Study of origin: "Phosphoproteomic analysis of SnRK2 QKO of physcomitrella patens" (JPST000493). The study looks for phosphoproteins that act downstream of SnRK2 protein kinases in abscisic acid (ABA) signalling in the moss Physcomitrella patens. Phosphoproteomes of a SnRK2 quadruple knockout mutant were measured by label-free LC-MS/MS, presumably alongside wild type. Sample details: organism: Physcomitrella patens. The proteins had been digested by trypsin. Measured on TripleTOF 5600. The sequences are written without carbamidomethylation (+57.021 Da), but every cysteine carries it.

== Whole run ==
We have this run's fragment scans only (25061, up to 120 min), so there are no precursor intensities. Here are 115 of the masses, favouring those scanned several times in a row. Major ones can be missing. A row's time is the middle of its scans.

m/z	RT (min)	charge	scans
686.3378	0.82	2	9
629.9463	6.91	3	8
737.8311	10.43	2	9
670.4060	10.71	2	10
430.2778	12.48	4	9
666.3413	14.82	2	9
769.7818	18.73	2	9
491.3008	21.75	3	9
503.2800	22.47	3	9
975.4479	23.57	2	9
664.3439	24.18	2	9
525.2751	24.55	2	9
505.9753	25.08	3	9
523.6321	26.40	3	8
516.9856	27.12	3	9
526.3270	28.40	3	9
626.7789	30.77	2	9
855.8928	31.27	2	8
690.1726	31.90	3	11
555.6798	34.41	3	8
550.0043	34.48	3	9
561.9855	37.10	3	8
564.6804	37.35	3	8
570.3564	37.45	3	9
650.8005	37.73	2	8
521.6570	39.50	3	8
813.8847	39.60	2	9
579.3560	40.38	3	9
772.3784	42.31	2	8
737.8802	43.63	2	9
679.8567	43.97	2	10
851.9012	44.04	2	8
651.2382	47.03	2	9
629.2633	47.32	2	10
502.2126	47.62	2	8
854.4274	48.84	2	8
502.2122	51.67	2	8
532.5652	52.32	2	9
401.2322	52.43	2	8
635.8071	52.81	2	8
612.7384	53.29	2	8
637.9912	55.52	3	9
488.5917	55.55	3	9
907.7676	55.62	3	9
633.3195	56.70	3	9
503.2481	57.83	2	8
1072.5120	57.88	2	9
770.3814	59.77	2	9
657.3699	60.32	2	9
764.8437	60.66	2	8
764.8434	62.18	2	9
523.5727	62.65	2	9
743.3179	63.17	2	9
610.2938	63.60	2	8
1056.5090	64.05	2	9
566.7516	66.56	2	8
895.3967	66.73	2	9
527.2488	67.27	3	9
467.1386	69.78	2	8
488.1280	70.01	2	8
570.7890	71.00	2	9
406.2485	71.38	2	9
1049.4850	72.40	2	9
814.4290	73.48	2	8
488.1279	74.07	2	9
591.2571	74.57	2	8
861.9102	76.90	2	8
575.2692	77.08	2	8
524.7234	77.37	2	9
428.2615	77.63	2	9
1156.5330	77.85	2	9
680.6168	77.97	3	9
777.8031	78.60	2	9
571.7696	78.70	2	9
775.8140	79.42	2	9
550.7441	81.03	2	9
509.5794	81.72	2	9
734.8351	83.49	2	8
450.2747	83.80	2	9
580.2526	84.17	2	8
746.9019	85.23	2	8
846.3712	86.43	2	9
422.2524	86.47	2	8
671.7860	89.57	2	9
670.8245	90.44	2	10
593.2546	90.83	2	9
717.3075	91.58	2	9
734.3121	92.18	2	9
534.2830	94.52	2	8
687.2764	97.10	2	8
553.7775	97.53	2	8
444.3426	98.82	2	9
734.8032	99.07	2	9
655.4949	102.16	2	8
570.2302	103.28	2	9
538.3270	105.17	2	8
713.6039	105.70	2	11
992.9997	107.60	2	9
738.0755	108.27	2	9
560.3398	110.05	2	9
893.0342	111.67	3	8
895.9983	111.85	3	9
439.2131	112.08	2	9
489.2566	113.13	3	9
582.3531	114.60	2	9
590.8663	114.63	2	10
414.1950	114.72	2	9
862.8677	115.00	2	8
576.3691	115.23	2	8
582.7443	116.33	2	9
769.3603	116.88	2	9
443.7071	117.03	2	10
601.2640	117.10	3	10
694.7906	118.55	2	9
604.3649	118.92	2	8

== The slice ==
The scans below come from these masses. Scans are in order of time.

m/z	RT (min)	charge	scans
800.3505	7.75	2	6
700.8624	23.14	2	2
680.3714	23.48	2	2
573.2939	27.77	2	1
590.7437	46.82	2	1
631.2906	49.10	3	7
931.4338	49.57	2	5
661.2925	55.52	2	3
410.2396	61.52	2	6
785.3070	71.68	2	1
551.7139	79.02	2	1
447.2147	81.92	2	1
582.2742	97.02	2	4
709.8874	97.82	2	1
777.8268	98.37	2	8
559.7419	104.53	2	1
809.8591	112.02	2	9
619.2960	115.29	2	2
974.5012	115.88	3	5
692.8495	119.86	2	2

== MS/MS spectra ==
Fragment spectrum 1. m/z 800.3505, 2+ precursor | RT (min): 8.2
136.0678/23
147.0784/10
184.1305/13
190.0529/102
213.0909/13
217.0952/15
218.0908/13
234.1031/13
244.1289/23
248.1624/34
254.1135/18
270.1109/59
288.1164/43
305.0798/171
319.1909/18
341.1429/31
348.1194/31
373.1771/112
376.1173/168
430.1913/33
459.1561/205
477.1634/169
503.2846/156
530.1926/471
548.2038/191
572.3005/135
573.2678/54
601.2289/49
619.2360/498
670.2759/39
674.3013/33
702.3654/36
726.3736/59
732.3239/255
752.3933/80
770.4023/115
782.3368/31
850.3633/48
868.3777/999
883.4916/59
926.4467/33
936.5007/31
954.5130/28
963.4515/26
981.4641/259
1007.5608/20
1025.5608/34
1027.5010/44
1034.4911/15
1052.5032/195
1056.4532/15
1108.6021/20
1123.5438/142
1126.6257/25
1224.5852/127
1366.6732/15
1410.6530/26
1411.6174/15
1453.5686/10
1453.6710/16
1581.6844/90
Best match: [Acetyl]-M[Oxidation]DATAALPTS[Phospho]PSATK (confidence 0.98)
Identified fragments:
b1 190.05
int. ATA 244.13
y2 248.16
int. DAT 288.12
b2 305.08
a3 348.12
b3 376.12
b4-H2O 459.16
b4 477.16
y5 503.28
b5-H2O 530.19
b5 548.20
y6-H3PO4 572.30
b6-H2O 601.23
b6 619.24
y6 670.28
b7 732.32
y8-H3PO4 770.40
y8-H2O 850.36
y8 868.38
y9-H3PO4 883.49
y10-H3PO4 954.51
y9-H2O 963.45
y9 981.46
y11-H3PO4 1025.56
y10-H2O 1034.49
y10 1052.50
y11 1123.54
y12-H3PO4 1126.63
y12 1224.59
y14 1410.65
b14 1453.57

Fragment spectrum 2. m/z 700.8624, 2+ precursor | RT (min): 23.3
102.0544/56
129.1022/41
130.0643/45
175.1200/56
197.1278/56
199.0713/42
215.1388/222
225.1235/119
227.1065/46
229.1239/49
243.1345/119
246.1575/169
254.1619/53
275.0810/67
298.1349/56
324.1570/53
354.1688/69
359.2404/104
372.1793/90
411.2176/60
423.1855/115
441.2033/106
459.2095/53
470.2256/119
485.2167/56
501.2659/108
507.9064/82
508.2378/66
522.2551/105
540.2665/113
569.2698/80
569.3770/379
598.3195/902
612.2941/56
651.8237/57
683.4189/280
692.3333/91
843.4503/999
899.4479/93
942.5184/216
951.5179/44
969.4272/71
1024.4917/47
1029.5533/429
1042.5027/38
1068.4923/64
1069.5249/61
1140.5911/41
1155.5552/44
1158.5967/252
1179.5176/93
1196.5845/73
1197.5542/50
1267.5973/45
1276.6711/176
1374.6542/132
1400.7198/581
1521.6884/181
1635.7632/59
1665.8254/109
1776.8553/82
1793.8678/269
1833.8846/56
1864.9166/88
Best match: ELESVCNPIIAR (confidence 0.99)
Identified fragments:
a1 102.05
y1 175.12
a2 215.14
b2-H2O 225.12
b2 243.13
y2 246.16
int. CN 275.08
b3-H2O 354.17
y3 359.24
b3 372.18
b4-H2O 441.20
b4 459.21
int. CNPI 485.22
b5-H2O 540.27
y5 569.38
y6 683.42
y7 843.45
y8 942.52
b9-H2O 1024.49
y9 1029.55
b9 1042.50
y10-H2O 1140.59
b10 1155.56
y10 1158.60
precursor 1400.72

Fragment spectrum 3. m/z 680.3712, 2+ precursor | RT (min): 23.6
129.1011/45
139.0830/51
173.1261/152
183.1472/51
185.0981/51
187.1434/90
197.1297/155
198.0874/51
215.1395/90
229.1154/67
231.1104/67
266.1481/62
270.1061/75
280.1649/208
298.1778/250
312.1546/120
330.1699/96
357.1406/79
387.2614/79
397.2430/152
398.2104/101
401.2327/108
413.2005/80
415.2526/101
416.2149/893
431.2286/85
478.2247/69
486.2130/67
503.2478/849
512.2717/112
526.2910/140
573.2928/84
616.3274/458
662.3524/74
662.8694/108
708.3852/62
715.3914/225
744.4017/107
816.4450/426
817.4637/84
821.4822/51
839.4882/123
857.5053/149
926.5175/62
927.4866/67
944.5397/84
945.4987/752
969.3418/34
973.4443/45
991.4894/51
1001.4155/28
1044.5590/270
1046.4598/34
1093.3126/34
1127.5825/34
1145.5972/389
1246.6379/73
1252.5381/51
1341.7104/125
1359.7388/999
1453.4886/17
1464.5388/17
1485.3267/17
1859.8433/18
Best match: LTTVETVLSPGDK (confidence 0.99)
Identified fragments:
y1-H2O 129.10
a2 187.14
b2-H2O 197.13
b2 215.14
int. PGD 270.11
b3-H2O 298.18
int. SPGD 357.14
a4 387.26
b4-H2O 397.24
y4-H2O 398.21
b4 415.25
y4 416.21
y5-NH3 486.21
y5 503.25
b5-H2O 526.29
y6 616.33
y7 715.39
b7 744.40
y8 816.45
b8-H2O 839.49
b8 857.51
b9-H2O 926.52
y9-H2O 927.49
b9 944.54
y9 945.50
y10 1044.56
y11-H2O 1127.58
y11 1145.60
y12 1246.64
precursor 1359.74

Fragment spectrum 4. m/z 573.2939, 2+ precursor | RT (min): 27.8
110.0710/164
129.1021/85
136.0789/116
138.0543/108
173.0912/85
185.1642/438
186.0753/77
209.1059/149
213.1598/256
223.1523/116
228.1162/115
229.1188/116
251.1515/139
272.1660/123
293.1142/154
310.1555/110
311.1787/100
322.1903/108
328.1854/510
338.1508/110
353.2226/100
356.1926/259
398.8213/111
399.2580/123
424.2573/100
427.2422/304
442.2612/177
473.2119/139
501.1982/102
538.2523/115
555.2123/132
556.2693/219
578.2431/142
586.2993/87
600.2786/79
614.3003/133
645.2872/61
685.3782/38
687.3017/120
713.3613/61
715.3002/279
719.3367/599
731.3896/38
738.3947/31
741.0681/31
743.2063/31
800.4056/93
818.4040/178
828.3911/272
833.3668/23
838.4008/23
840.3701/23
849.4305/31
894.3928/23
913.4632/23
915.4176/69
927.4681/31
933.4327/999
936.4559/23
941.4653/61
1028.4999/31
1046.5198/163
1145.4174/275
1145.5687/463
Best match: VLDVYEAHLS (confidence 0.99)
Identified fragments:
immonium H 110.07
a2 185.16
b2 213.16
int. LD 229.12
int. HL 251.15
int. YE 293.11
int. AHL 322.19
b3 328.19
y3 356.19
y5 556.27
y6 719.34
y7 818.40
y8-H2O 915.42
y8 933.43
y9-H2O 1028.50
y9 1046.52

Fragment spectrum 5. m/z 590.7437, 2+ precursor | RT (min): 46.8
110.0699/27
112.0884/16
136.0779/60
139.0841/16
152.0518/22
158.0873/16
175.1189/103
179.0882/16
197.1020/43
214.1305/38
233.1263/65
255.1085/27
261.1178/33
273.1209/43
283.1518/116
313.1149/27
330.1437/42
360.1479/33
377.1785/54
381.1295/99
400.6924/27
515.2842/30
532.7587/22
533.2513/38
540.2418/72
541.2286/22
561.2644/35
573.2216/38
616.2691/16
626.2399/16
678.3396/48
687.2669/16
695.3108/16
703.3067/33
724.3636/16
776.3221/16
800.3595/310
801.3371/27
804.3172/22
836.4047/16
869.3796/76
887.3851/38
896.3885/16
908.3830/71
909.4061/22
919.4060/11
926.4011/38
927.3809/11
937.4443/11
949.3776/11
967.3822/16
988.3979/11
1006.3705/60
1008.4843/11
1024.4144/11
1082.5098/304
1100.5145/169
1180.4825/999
Best match: GRS[Phospho]PYYSDR (confidence 0.99)
Identified fragments:
immonium R-NH3 112.09
immonium Y 136.08
y1 175.12
b2-NH3 197.10
b2 214.13
y2-NH3 273.12
b3-H3PO4 283.15
y3 377.18
b3 381.13
y4 540.24
y5 703.31
y6 800.36
b6 804.32
y7-H3PO4 869.38
b8 1006.37
precursor 1180.48

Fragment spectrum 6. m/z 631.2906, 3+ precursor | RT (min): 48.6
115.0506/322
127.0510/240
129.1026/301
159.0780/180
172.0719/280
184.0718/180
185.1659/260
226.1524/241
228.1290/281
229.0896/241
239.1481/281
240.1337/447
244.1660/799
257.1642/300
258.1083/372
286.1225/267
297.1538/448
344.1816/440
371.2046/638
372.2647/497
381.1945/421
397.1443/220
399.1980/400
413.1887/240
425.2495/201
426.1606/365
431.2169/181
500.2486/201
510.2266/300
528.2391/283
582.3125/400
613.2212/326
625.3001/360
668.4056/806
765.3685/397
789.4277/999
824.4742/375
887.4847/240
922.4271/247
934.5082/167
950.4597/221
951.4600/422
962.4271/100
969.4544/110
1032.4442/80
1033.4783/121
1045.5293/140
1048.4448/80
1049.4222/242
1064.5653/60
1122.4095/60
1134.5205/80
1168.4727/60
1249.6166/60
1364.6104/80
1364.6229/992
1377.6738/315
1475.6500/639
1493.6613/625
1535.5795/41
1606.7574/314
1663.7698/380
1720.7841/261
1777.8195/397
Best match: GGGGGLEGEQQSS[Phospho]PAQKPK (confidence 0.95)
Identified fragments:
b2 115.05
y1-H2O 129.10
b3 172.07
b4 229.09
y2 244.17
int. EQ 258.11
int. PAQ 297.15
a6 371.20
y3 372.26
b6-H2O 381.19
b6 399.20
int. PAQK 425.25
a7 500.25
b7-H2O 510.23
b7 528.24
y6 668.41
y8-H3PO4 824.47
y8 922.43
y9-NH3 1033.48
y12 1364.62
y13-H2O 1475.65
y13 1493.66
y14 1606.76
y15 1663.77
y16 1720.78
y17 1777.82

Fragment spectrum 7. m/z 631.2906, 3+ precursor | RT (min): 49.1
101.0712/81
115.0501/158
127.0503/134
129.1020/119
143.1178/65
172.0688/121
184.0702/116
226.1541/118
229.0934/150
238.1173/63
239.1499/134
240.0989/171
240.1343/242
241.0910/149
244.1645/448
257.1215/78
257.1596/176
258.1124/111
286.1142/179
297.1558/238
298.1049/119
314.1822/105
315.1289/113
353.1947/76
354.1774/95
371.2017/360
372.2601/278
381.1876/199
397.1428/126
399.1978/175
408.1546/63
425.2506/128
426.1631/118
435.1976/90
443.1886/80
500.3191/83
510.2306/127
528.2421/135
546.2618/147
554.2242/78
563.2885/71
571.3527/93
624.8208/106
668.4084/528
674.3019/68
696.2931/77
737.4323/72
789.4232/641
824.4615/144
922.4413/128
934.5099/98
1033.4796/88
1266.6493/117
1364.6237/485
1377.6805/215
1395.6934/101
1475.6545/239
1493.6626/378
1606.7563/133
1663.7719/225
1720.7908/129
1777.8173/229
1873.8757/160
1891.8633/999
Same precursor as scan 6. The peaks in common include scan 6's y6, y8, y12, y13, y14, y15, y16 and y17.
Best match: GGGGGLEGEQQSS[Phospho]PAQKPK (confidence 0.95)
Identified fragments:
immonium Q 101.07
b2 115.05
y1-H2O 129.10
b3 172.07
y2-H2O 226.15
b4 229.09
y2 244.16
int. QK 257.16
b5 286.11
int. PAQ 297.16
int. GEQ 315.13
a6 371.20
y3 372.26
b6-H2O 381.19
b6 399.20
int. PAQK 425.25
int. GEQQ 443.19
y4 500.32
b7-H2O 510.23
b7 528.24
y5 571.35
y6 668.41
y12-NH3++ 674.30
b9-H2O 696.29
y7-H3PO4 737.43
y8-H3PO4 824.46
y8 922.44
y9-NH3 1033.48
y12-H3PO4 1266.65
y12 1364.62
y13-H3PO4 1395.69
y13-H2O 1475.65
y13 1493.66
y14 1606.76
y15 1663.77
y16 1720.79
y17 1777.82
precursor 1891.86

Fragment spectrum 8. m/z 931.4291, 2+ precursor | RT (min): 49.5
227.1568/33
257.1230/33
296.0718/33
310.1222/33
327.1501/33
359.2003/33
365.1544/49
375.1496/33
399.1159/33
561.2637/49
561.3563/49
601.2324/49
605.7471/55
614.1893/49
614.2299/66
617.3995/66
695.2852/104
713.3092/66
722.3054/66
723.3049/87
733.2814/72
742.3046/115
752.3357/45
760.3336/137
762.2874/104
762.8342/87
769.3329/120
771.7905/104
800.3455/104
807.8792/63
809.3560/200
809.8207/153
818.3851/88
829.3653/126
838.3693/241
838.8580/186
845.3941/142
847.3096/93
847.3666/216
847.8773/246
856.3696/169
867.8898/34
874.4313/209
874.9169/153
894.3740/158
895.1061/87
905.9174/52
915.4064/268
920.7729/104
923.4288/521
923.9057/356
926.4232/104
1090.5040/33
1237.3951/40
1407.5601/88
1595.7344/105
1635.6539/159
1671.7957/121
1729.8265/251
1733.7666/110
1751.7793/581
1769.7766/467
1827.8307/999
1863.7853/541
Best match: unidentified

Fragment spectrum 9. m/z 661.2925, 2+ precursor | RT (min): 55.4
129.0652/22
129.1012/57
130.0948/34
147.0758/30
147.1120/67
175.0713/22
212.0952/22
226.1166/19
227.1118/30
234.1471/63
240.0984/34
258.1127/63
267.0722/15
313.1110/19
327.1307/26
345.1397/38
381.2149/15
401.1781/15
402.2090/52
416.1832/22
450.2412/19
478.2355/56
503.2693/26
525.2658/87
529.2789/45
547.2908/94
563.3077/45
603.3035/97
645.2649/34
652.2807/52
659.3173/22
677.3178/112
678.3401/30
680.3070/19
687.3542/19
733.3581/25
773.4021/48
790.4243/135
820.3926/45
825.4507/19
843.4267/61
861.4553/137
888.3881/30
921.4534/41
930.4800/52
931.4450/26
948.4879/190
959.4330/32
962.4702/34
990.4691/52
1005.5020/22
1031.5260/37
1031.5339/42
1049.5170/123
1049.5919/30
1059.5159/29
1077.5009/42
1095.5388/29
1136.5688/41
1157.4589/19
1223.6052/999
Best match: SSTSASRPS[Phospho]FSK (confidence 0.99)
Identified fragments:
y1-H2O 129.10
a2 147.08
y1 147.11
b2 175.07
y2 234.15
b3-H2O 258.11
b4-H2O 345.14
y3 381.21
int. SASR 402.21
b5-H2O 416.18
y4-H3PO4 450.24
y10-H3PO4++ 525.27
y5-H3PO4 547.29
y5 645.26
precursor-H2O++ 652.28
b7-H2O 659.32
b7 677.32
y7-H3PO4 790.42
y8-H3PO4 861.46
y7 888.39
y9-H3PO4 948.49
y8 959.43
b10-H3PO4 990.47
y10-H3PO4 1049.52
b11-H3PO4 1077.50
y11-H3PO4 1136.57
b11-H2O 1157.46

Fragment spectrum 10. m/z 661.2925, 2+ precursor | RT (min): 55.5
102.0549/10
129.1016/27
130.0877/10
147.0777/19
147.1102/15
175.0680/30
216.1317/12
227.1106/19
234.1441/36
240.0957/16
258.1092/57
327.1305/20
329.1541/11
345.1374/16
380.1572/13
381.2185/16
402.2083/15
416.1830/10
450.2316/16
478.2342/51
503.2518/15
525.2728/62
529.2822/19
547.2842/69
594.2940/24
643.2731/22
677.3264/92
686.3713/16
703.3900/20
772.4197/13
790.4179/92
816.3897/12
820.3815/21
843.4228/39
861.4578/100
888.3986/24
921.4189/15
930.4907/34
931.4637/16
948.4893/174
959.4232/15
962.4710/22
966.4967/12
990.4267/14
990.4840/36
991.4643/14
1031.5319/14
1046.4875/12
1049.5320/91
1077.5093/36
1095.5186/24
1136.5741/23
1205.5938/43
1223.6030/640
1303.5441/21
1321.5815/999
The same precursor as scan 9 and at about the same time. The peaks in common include scan 9's b2, b7, y1, y2, y3, y7 and y8.
Best match: SSTSASRPS[Phospho]FSK (confidence 0.98)
Identified fragments:
y1-H2O 129.10
y1-NH3 130.09
a2 147.08
y1 147.11
b2 175.07
y2-H2O 216.13
y2 234.14
b3-H2O 258.11
b4-H2O 345.14
y3 381.22
int. SASR 402.21
b5-H2O 416.18
y4-H3PO4 450.23
y10-H3PO4++ 525.27
y5-H3PO4 547.28
b7 677.33
y6-H3PO4 703.39
y7-H3PO4 790.42
y8-H3PO4 861.46
y7 888.40
y9-H3PO4 948.49
y8 959.42
y9 1046.49
y10-H3PO4 1049.53
b11-H3PO4 1077.51
y11-H3PO4 1136.57
precursor 1321.58

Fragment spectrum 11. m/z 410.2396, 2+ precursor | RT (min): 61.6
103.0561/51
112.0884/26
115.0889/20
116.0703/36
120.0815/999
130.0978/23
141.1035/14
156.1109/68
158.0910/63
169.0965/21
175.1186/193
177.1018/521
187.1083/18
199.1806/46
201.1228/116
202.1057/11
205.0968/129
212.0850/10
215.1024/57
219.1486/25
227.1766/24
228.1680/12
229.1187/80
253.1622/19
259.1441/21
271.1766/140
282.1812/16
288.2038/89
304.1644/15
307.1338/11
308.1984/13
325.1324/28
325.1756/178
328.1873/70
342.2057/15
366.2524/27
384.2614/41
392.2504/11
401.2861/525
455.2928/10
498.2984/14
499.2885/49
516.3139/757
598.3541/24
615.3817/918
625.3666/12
Best match: GFVLEVR (confidence 0.40); or GFVVLER (confidence 0.20); or anything else (confidence 0.40)
Identified fragments, assuming the first:
immonium R-NH3 112.09
immonium F 120.08
y1-NH3 158.09
y1 175.12
a2 177.10
int. EV-CO 201.12
b2 205.10
int. EV 229.12
b3 304.16
y4-H2O 498.30
y4-NH3 499.29
y4 516.31
y5-NH3 598.35
y5 615.38

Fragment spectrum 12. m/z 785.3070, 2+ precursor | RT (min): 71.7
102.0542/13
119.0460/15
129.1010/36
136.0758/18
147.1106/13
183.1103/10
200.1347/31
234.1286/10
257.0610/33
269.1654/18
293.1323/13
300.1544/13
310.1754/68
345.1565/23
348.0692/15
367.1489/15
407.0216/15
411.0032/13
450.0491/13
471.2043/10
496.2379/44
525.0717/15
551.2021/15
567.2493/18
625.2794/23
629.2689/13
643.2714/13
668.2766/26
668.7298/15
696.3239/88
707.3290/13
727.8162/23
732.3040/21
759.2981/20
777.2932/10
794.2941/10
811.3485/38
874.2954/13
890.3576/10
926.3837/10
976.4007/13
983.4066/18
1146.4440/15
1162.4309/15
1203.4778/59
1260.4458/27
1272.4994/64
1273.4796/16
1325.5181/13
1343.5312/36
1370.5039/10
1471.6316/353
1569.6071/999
Best match: KAS[Phospho]GYGDDAEGEYK (confidence 0.99)
Identified fragments:
immonium E 102.05
y1-H2O 129.10
immonium Y 136.08
y1 147.11
b2-NH3 183.11
b3-H3PO4 269.17
y2 310.18
y4 496.24
y5 625.28
y6 696.32
y7 811.35
b8 874.30
y8 926.38
b10-H3PO4 976.40
y9 983.41
y10 1146.44
y11 1203.48
b12 1260.45
y12-H3PO4 1272.50
b13-H3PO4 1325.52
y13-H3PO4 1343.53
y12 1370.50
precursor 1569.61

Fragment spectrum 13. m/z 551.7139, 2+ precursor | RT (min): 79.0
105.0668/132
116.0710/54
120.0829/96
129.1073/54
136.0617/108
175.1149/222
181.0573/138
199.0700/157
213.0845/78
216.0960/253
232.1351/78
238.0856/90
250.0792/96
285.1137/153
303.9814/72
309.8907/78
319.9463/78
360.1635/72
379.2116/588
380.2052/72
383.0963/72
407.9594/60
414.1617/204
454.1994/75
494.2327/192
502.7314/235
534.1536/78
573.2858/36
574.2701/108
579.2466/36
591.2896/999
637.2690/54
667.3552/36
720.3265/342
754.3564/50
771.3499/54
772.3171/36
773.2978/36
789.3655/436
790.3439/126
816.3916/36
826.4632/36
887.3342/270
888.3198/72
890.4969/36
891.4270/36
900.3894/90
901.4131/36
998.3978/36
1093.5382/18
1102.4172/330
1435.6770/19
Best match: SQS[Phospho]EPDFGR (confidence 0.99)
Identified fragments:
immonium F 120.08
b2-NH3 199.07
b2 216.10
b3-H3PO4 285.11
y3 379.21
b3 383.10
b4-H3PO4 414.16
y4 494.23
precursor-H3PO4++ 502.73
y5-H2O 573.29
y5-NH3 574.27
y5 591.29
y6 720.33
b7-H3PO4 773.30
y7-H3PO4 789.37
y7 887.33
precursor 1102.42

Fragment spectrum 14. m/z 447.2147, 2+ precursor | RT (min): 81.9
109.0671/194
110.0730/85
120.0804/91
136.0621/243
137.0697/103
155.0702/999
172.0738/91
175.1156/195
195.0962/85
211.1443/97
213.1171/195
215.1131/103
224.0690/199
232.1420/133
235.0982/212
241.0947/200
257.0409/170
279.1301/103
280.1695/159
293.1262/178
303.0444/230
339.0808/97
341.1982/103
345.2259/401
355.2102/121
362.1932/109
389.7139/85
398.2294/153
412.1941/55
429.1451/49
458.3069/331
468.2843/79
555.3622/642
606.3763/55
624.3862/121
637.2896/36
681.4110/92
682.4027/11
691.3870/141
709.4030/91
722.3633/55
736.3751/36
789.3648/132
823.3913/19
Best match: NGS[Phospho]PLLGR (confidence 0.99)
Identified fragments:
b2 172.07
y1 175.12
y2-NH3 215.11
y2 232.14
b3-H3PO4 241.09
y3 345.23
precursor-H3PO4++ 398.23
y4 458.31
y5 555.36
y6-H3PO4 624.39
y7-H3PO4 681.41
y6 722.36

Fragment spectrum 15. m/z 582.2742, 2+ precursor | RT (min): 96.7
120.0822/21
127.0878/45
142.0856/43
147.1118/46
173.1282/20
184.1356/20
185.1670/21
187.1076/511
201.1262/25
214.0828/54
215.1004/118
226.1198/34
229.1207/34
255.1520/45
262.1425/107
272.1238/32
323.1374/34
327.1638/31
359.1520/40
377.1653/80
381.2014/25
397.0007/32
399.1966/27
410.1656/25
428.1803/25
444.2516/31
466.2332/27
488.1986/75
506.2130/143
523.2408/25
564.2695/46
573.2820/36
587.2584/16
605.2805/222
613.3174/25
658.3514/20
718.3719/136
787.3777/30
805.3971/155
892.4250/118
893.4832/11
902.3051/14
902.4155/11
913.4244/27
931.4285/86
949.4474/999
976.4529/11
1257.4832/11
Best match: DVGSSLVEDDK (confidence 0.99)
Identified fragments:
y1 147.11
a2 187.11
b2 215.10
y2 262.14
b3 272.12
b4 359.15
y3 377.17
b5-H2O 428.18
y4-H2O 488.20
y4 506.21
y5-H2O 587.26
y5 605.28
b7 658.35
y6 718.37
b8 787.38
y7 805.40
y8 892.43
b9 902.42
y9-H2O 931.43
y9 949.45

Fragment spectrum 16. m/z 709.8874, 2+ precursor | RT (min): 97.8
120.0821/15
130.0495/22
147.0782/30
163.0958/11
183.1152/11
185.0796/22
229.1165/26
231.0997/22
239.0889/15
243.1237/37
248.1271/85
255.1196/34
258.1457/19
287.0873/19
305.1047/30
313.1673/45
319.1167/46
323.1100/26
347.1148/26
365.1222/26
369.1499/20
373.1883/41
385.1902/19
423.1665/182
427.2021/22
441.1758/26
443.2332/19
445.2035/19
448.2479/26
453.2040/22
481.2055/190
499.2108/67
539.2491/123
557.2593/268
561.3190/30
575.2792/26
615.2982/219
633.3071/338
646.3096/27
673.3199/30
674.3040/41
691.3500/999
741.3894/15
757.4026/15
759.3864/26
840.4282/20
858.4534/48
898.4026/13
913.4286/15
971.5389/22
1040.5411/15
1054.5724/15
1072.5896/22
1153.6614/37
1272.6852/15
Best match: TGVTATDLVLTVTQ (confidence 0.90)
Identified fragments:
y1-NH3 130.05
y1 147.08
y2-NH3 231.10
y2 248.13
b3 258.15
y4 448.25
y5 561.32
b7 646.31
b8-H2O 741.39
b8 759.39
b9 858.45
b10 971.54
b11-H2O 1054.57
b11 1072.59
b12-H2O 1153.66
b13 1272.69

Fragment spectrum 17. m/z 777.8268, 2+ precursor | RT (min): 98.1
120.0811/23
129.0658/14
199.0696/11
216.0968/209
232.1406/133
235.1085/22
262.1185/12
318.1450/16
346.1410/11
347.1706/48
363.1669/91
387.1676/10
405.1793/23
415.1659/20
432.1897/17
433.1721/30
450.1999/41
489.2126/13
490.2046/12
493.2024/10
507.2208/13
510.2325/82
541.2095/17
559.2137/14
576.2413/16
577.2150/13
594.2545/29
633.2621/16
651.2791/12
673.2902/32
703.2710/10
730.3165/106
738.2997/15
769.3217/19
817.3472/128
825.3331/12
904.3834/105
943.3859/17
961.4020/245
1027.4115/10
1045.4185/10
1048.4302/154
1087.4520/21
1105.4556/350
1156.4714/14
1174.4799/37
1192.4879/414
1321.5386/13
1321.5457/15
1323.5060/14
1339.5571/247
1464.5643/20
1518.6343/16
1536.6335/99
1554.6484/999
Best match: TNFSGSGSSGYYDGR (confidence 0.99)
Identified fragments:
immonium F 120.08
b2-NH3 199.07
b2 216.10
y2 232.14
int. FS 235.11
int. NF 262.12
b3-NH3 346.14
y3 347.17
b3 363.17
b4-H2O 432.19
b4-NH3 433.17
b4 450.20
b5-H2O 489.21
y4-NH3 493.20
b5 507.22
y4 510.23
b6-H2O 576.24
b6-NH3 577.22
b6 594.25
b7-H2O 633.26
b7 651.28
y5 673.29
y6 730.32
b8 738.30
precursor-NH3++ 769.32
y7 817.35
b9 825.33
y8 904.38
y9-H2O 943.39
y9 961.40
b11-H2O 1027.41
b11 1045.42
y10 1048.43
y11-H2O 1087.45
y11 1105.46
y12-H2O 1174.48
y12 1192.49
y13-H2O 1321.55
b13 1323.51
y13 1339.56
precursor 1554.65

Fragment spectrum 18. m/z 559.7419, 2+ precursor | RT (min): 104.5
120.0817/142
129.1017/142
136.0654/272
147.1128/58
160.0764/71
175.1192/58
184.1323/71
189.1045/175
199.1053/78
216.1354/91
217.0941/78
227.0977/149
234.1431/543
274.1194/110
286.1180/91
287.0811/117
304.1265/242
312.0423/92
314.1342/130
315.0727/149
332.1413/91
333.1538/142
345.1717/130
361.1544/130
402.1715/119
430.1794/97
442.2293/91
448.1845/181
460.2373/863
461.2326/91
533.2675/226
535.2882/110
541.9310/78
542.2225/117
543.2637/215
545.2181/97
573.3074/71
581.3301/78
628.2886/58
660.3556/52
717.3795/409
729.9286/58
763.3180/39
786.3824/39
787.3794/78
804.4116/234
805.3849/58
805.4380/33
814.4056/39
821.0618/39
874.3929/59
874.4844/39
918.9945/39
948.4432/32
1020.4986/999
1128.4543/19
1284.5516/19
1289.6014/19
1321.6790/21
Best match: S[Phospho]FSGSIPESK (confidence 0.99)
Identified fragments:
immonium F 120.08
y1-H2O 129.10
y1 147.11
y2-H2O 216.14
b2-H3PO4 217.09
y2 234.14
a2 287.08
b3-H3PO4 304.13
int. PES 314.13
b2 315.07
y3-H2O 345.17
b4-H3PO4 361.15
y4-H2O 442.23
b5-H3PO4 448.18
y4 460.24
y6 660.36
y7 717.38
y8-NH3 787.38
y8 804.41
b9-H3PO4 874.39

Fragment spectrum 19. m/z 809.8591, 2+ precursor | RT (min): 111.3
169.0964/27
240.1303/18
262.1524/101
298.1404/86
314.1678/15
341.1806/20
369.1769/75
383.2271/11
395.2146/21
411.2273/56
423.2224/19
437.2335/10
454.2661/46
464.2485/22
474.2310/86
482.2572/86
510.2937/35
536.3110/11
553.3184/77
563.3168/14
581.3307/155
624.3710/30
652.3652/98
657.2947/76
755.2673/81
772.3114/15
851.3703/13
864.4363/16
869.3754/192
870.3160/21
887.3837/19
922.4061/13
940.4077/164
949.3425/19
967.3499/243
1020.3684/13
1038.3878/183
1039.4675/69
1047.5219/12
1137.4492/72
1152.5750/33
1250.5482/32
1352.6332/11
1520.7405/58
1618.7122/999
Best match: APAELVAPDGGS[Phospho]PDSR (confidence 0.99)
Identified fragments:
b2 169.10
b3 240.13
y2 262.15
int. PAE 298.14
int. AEL 314.17
a4 341.18
b4 369.18
a5 454.27
b5-H2O 464.25
y4 474.23
b5 482.26
int. PAELV 510.29
b6-H2O 563.32
b6 581.33
a7 624.37
b7 652.37
y7-H3PO4 657.29
y7 755.27
y8-H3PO4 772.31
b9 864.44
y9-H3PO4 869.38
y8 870.32
y10-H3PO4 940.41
y9-H2O 949.34
y9 967.35
y10-H2O 1020.37
y10 1038.39
y11-H3PO4 1039.47
b12-H3PO4 1047.52
y11 1137.45
y12-H3PO4 1152.58
y12 1250.55
y14-H3PO4 1352.63
precursor 1618.71

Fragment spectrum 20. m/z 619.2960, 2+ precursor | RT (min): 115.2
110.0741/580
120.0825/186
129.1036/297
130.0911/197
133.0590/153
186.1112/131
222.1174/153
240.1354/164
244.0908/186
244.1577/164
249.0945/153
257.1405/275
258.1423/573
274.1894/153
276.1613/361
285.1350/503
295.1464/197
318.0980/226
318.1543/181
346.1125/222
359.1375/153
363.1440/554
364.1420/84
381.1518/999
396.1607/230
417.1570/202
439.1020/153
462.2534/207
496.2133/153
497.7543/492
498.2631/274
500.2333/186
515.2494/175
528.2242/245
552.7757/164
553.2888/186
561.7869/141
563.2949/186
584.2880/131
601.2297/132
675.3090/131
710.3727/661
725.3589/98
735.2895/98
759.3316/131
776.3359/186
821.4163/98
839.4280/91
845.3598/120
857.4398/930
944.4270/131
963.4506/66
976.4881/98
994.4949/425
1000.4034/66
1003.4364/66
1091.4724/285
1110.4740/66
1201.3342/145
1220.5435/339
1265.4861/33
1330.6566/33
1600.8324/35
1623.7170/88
Best match: DQHFFTSVEK (confidence 0.99)
Identified fragments:
immonium H 110.07
immonium F 120.08
y1-H2O 129.10
b2 244.09
int. HF-CO 257.14
y2-H2O 258.14
int. HF 285.14
int. FF 295.15
b3-H2O 363.14
b3 381.15
y4 462.25
y8++ 497.75
b4 528.22
y9-H2O++ 552.78
y9++ 561.79
y5 563.29
y6 710.37
b6 776.34
y7-H2O 839.43
b7-H2O 845.36
y7 857.44
b8-H2O 944.43
y8-H2O 976.49
y8 994.49
b9 1091.47

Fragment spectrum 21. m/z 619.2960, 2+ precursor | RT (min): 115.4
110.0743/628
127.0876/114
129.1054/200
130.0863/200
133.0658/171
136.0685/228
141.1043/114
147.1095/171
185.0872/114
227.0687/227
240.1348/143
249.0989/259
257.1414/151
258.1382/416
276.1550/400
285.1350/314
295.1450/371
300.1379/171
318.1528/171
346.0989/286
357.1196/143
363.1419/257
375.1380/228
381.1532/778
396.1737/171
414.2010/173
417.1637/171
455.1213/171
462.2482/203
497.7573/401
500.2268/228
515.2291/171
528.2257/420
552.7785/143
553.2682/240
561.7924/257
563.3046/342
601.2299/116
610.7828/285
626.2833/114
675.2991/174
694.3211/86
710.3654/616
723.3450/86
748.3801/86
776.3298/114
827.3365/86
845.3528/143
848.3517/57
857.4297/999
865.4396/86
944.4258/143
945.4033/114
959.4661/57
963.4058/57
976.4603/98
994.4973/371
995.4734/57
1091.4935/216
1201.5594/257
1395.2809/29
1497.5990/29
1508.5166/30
Same precursor as scan 20 and at about the same time. Recurring here: scan 20's b9, y4, y5, y6, y7, y8, y8++ and y9++.
Best match: DQHFFTSVEK (confidence 0.99)
Identified fragments:
y1-NH3 130.09
b2-NH3 227.07
int. HF-CO 257.14
y2 276.16
int. HF 285.14
int. FF 295.15
b3-H2O 363.14
b3 381.15
y4 462.25
y8++ 497.76
a4 500.23
b4 528.23
y9-H2O++ 552.78
y9-NH3++ 553.27
y9++ 561.79
y5 563.30
precursor-NH3++ 610.78
b5 675.30
y6 710.37
b6 776.33
b7-H2O 845.35
y7 857.43
b8-H2O 944.43
b8-NH3 945.40
y8 994.50
b9 1091.49

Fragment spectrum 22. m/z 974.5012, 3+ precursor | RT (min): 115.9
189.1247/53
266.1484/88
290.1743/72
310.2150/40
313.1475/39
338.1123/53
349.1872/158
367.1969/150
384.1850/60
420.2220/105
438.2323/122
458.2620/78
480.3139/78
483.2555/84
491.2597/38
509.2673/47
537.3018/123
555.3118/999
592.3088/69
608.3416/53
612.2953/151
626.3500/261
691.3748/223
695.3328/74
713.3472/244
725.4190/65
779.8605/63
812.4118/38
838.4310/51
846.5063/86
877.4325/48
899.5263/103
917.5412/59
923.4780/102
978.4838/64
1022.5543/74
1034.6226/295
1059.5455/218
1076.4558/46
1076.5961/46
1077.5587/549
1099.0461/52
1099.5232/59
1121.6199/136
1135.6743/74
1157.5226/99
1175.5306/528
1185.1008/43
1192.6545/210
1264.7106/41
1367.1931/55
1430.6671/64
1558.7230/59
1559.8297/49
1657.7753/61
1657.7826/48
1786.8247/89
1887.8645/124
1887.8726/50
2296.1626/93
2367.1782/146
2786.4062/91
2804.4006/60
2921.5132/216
Best match: VAS[Phospho]PPTGVGETVPSAGAVETPIVVAPPATAV (confidence 0.90); or VASPPT[Phospho]GVGETVPSAGAVETPIVVAPPATAV (confidence 0.05)
Identified fragments, assuming the first:
y2 189.12
int. APP 266.15
y3 290.17
int. PIV 310.22
b3 338.11
int. PPAT 367.20
int. PSAGA 384.19
int. PPATA 438.23
y5 458.26
int. PSAGAV 483.26
y6-H2O 537.30
y6 555.31
b7-H3PO4 592.31
y7-H2O 608.34
y7 626.35
b8-H3PO4 691.37
y8 725.42
b10-H3PO4 877.43
b11-H3PO4 978.48
y11 1034.62
b11 1076.46
b12-H3PO4 1077.56
y12 1135.67
b12-H2O 1157.52
b12 1175.53
y13 1264.71
b15 1430.67
b17 1558.72
b18-H3PO4 1559.83
b18 1657.78
b19 1786.82
b20 1887.87
b24 2296.16
b25 2367.18
b30-H2O 2786.41
b30 2804.40

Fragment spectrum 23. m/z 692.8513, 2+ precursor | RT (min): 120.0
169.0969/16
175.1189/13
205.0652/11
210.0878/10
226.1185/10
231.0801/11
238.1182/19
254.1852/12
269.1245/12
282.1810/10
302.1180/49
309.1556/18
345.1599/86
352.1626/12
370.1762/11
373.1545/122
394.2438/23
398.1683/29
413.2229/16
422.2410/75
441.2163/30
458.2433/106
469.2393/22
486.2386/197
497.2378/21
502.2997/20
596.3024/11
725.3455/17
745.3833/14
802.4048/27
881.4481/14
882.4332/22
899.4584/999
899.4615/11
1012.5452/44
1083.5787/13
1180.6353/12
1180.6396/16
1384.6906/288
Best match: M[Oxidation]GPAIPGGGEVVER (confidence 0.99)
Identified fragments:
int. PA 169.10
y1 175.12
b2 205.07
int. GPA 226.12
b3-CH4SO 238.12
int. PGGG 269.12
int. PAI 282.18
b3 302.12
b4-CH4SO 309.16
a4 345.16
b4 373.15
int. PGGGE 398.17
b5-CH4SO 422.24
a5 458.24
b5 486.24
int. PGGGEV 497.24
y4 502.30
y7 745.38
y8 802.40
y9-H2O 881.45
y9-NH3 882.43
y9 899.46
y10 1012.55
y11 1083.58
y12 1180.64
precursor 1384.69

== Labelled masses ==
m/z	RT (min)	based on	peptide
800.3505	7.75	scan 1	[Acetyl]-M[Oxidation]DATAALPTS[Phospho]PSATK
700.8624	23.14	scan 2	ELESVCNPIIAR
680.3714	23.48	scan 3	LTTVETVLSPGDK
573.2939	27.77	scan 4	VLDVYEAHLS
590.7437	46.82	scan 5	GRS[Phospho]PYYSDR
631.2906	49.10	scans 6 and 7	GGGGGLEGEQQSS[Phospho]PAQKPK
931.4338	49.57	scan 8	unknown
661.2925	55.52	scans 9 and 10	SSTSASRPS[Phospho]FSK
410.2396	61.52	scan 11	GFVLEVR (only a guess)
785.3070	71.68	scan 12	KAS[Phospho]GYGDDAEGEYK
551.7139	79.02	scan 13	SQS[Phospho]EPDFGR
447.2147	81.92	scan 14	NGS[Phospho]PLLGR
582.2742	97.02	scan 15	DVGSSLVEDDK
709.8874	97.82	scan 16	TGVTATDLVLTVTQ
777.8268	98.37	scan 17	TNFSGSGSSGYYDGR
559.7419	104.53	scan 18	S[Phospho]FSGSIPESK
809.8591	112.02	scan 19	APAELVAPDGGS[Phospho]PDSR
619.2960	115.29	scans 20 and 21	DQHFFTSVEK
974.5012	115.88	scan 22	VAS[Phospho]PPTGVGETVPSAGAVETPIVVAPPATAV (site uncertain)
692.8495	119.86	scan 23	M[Oxidation]GPAIPGGGEVVER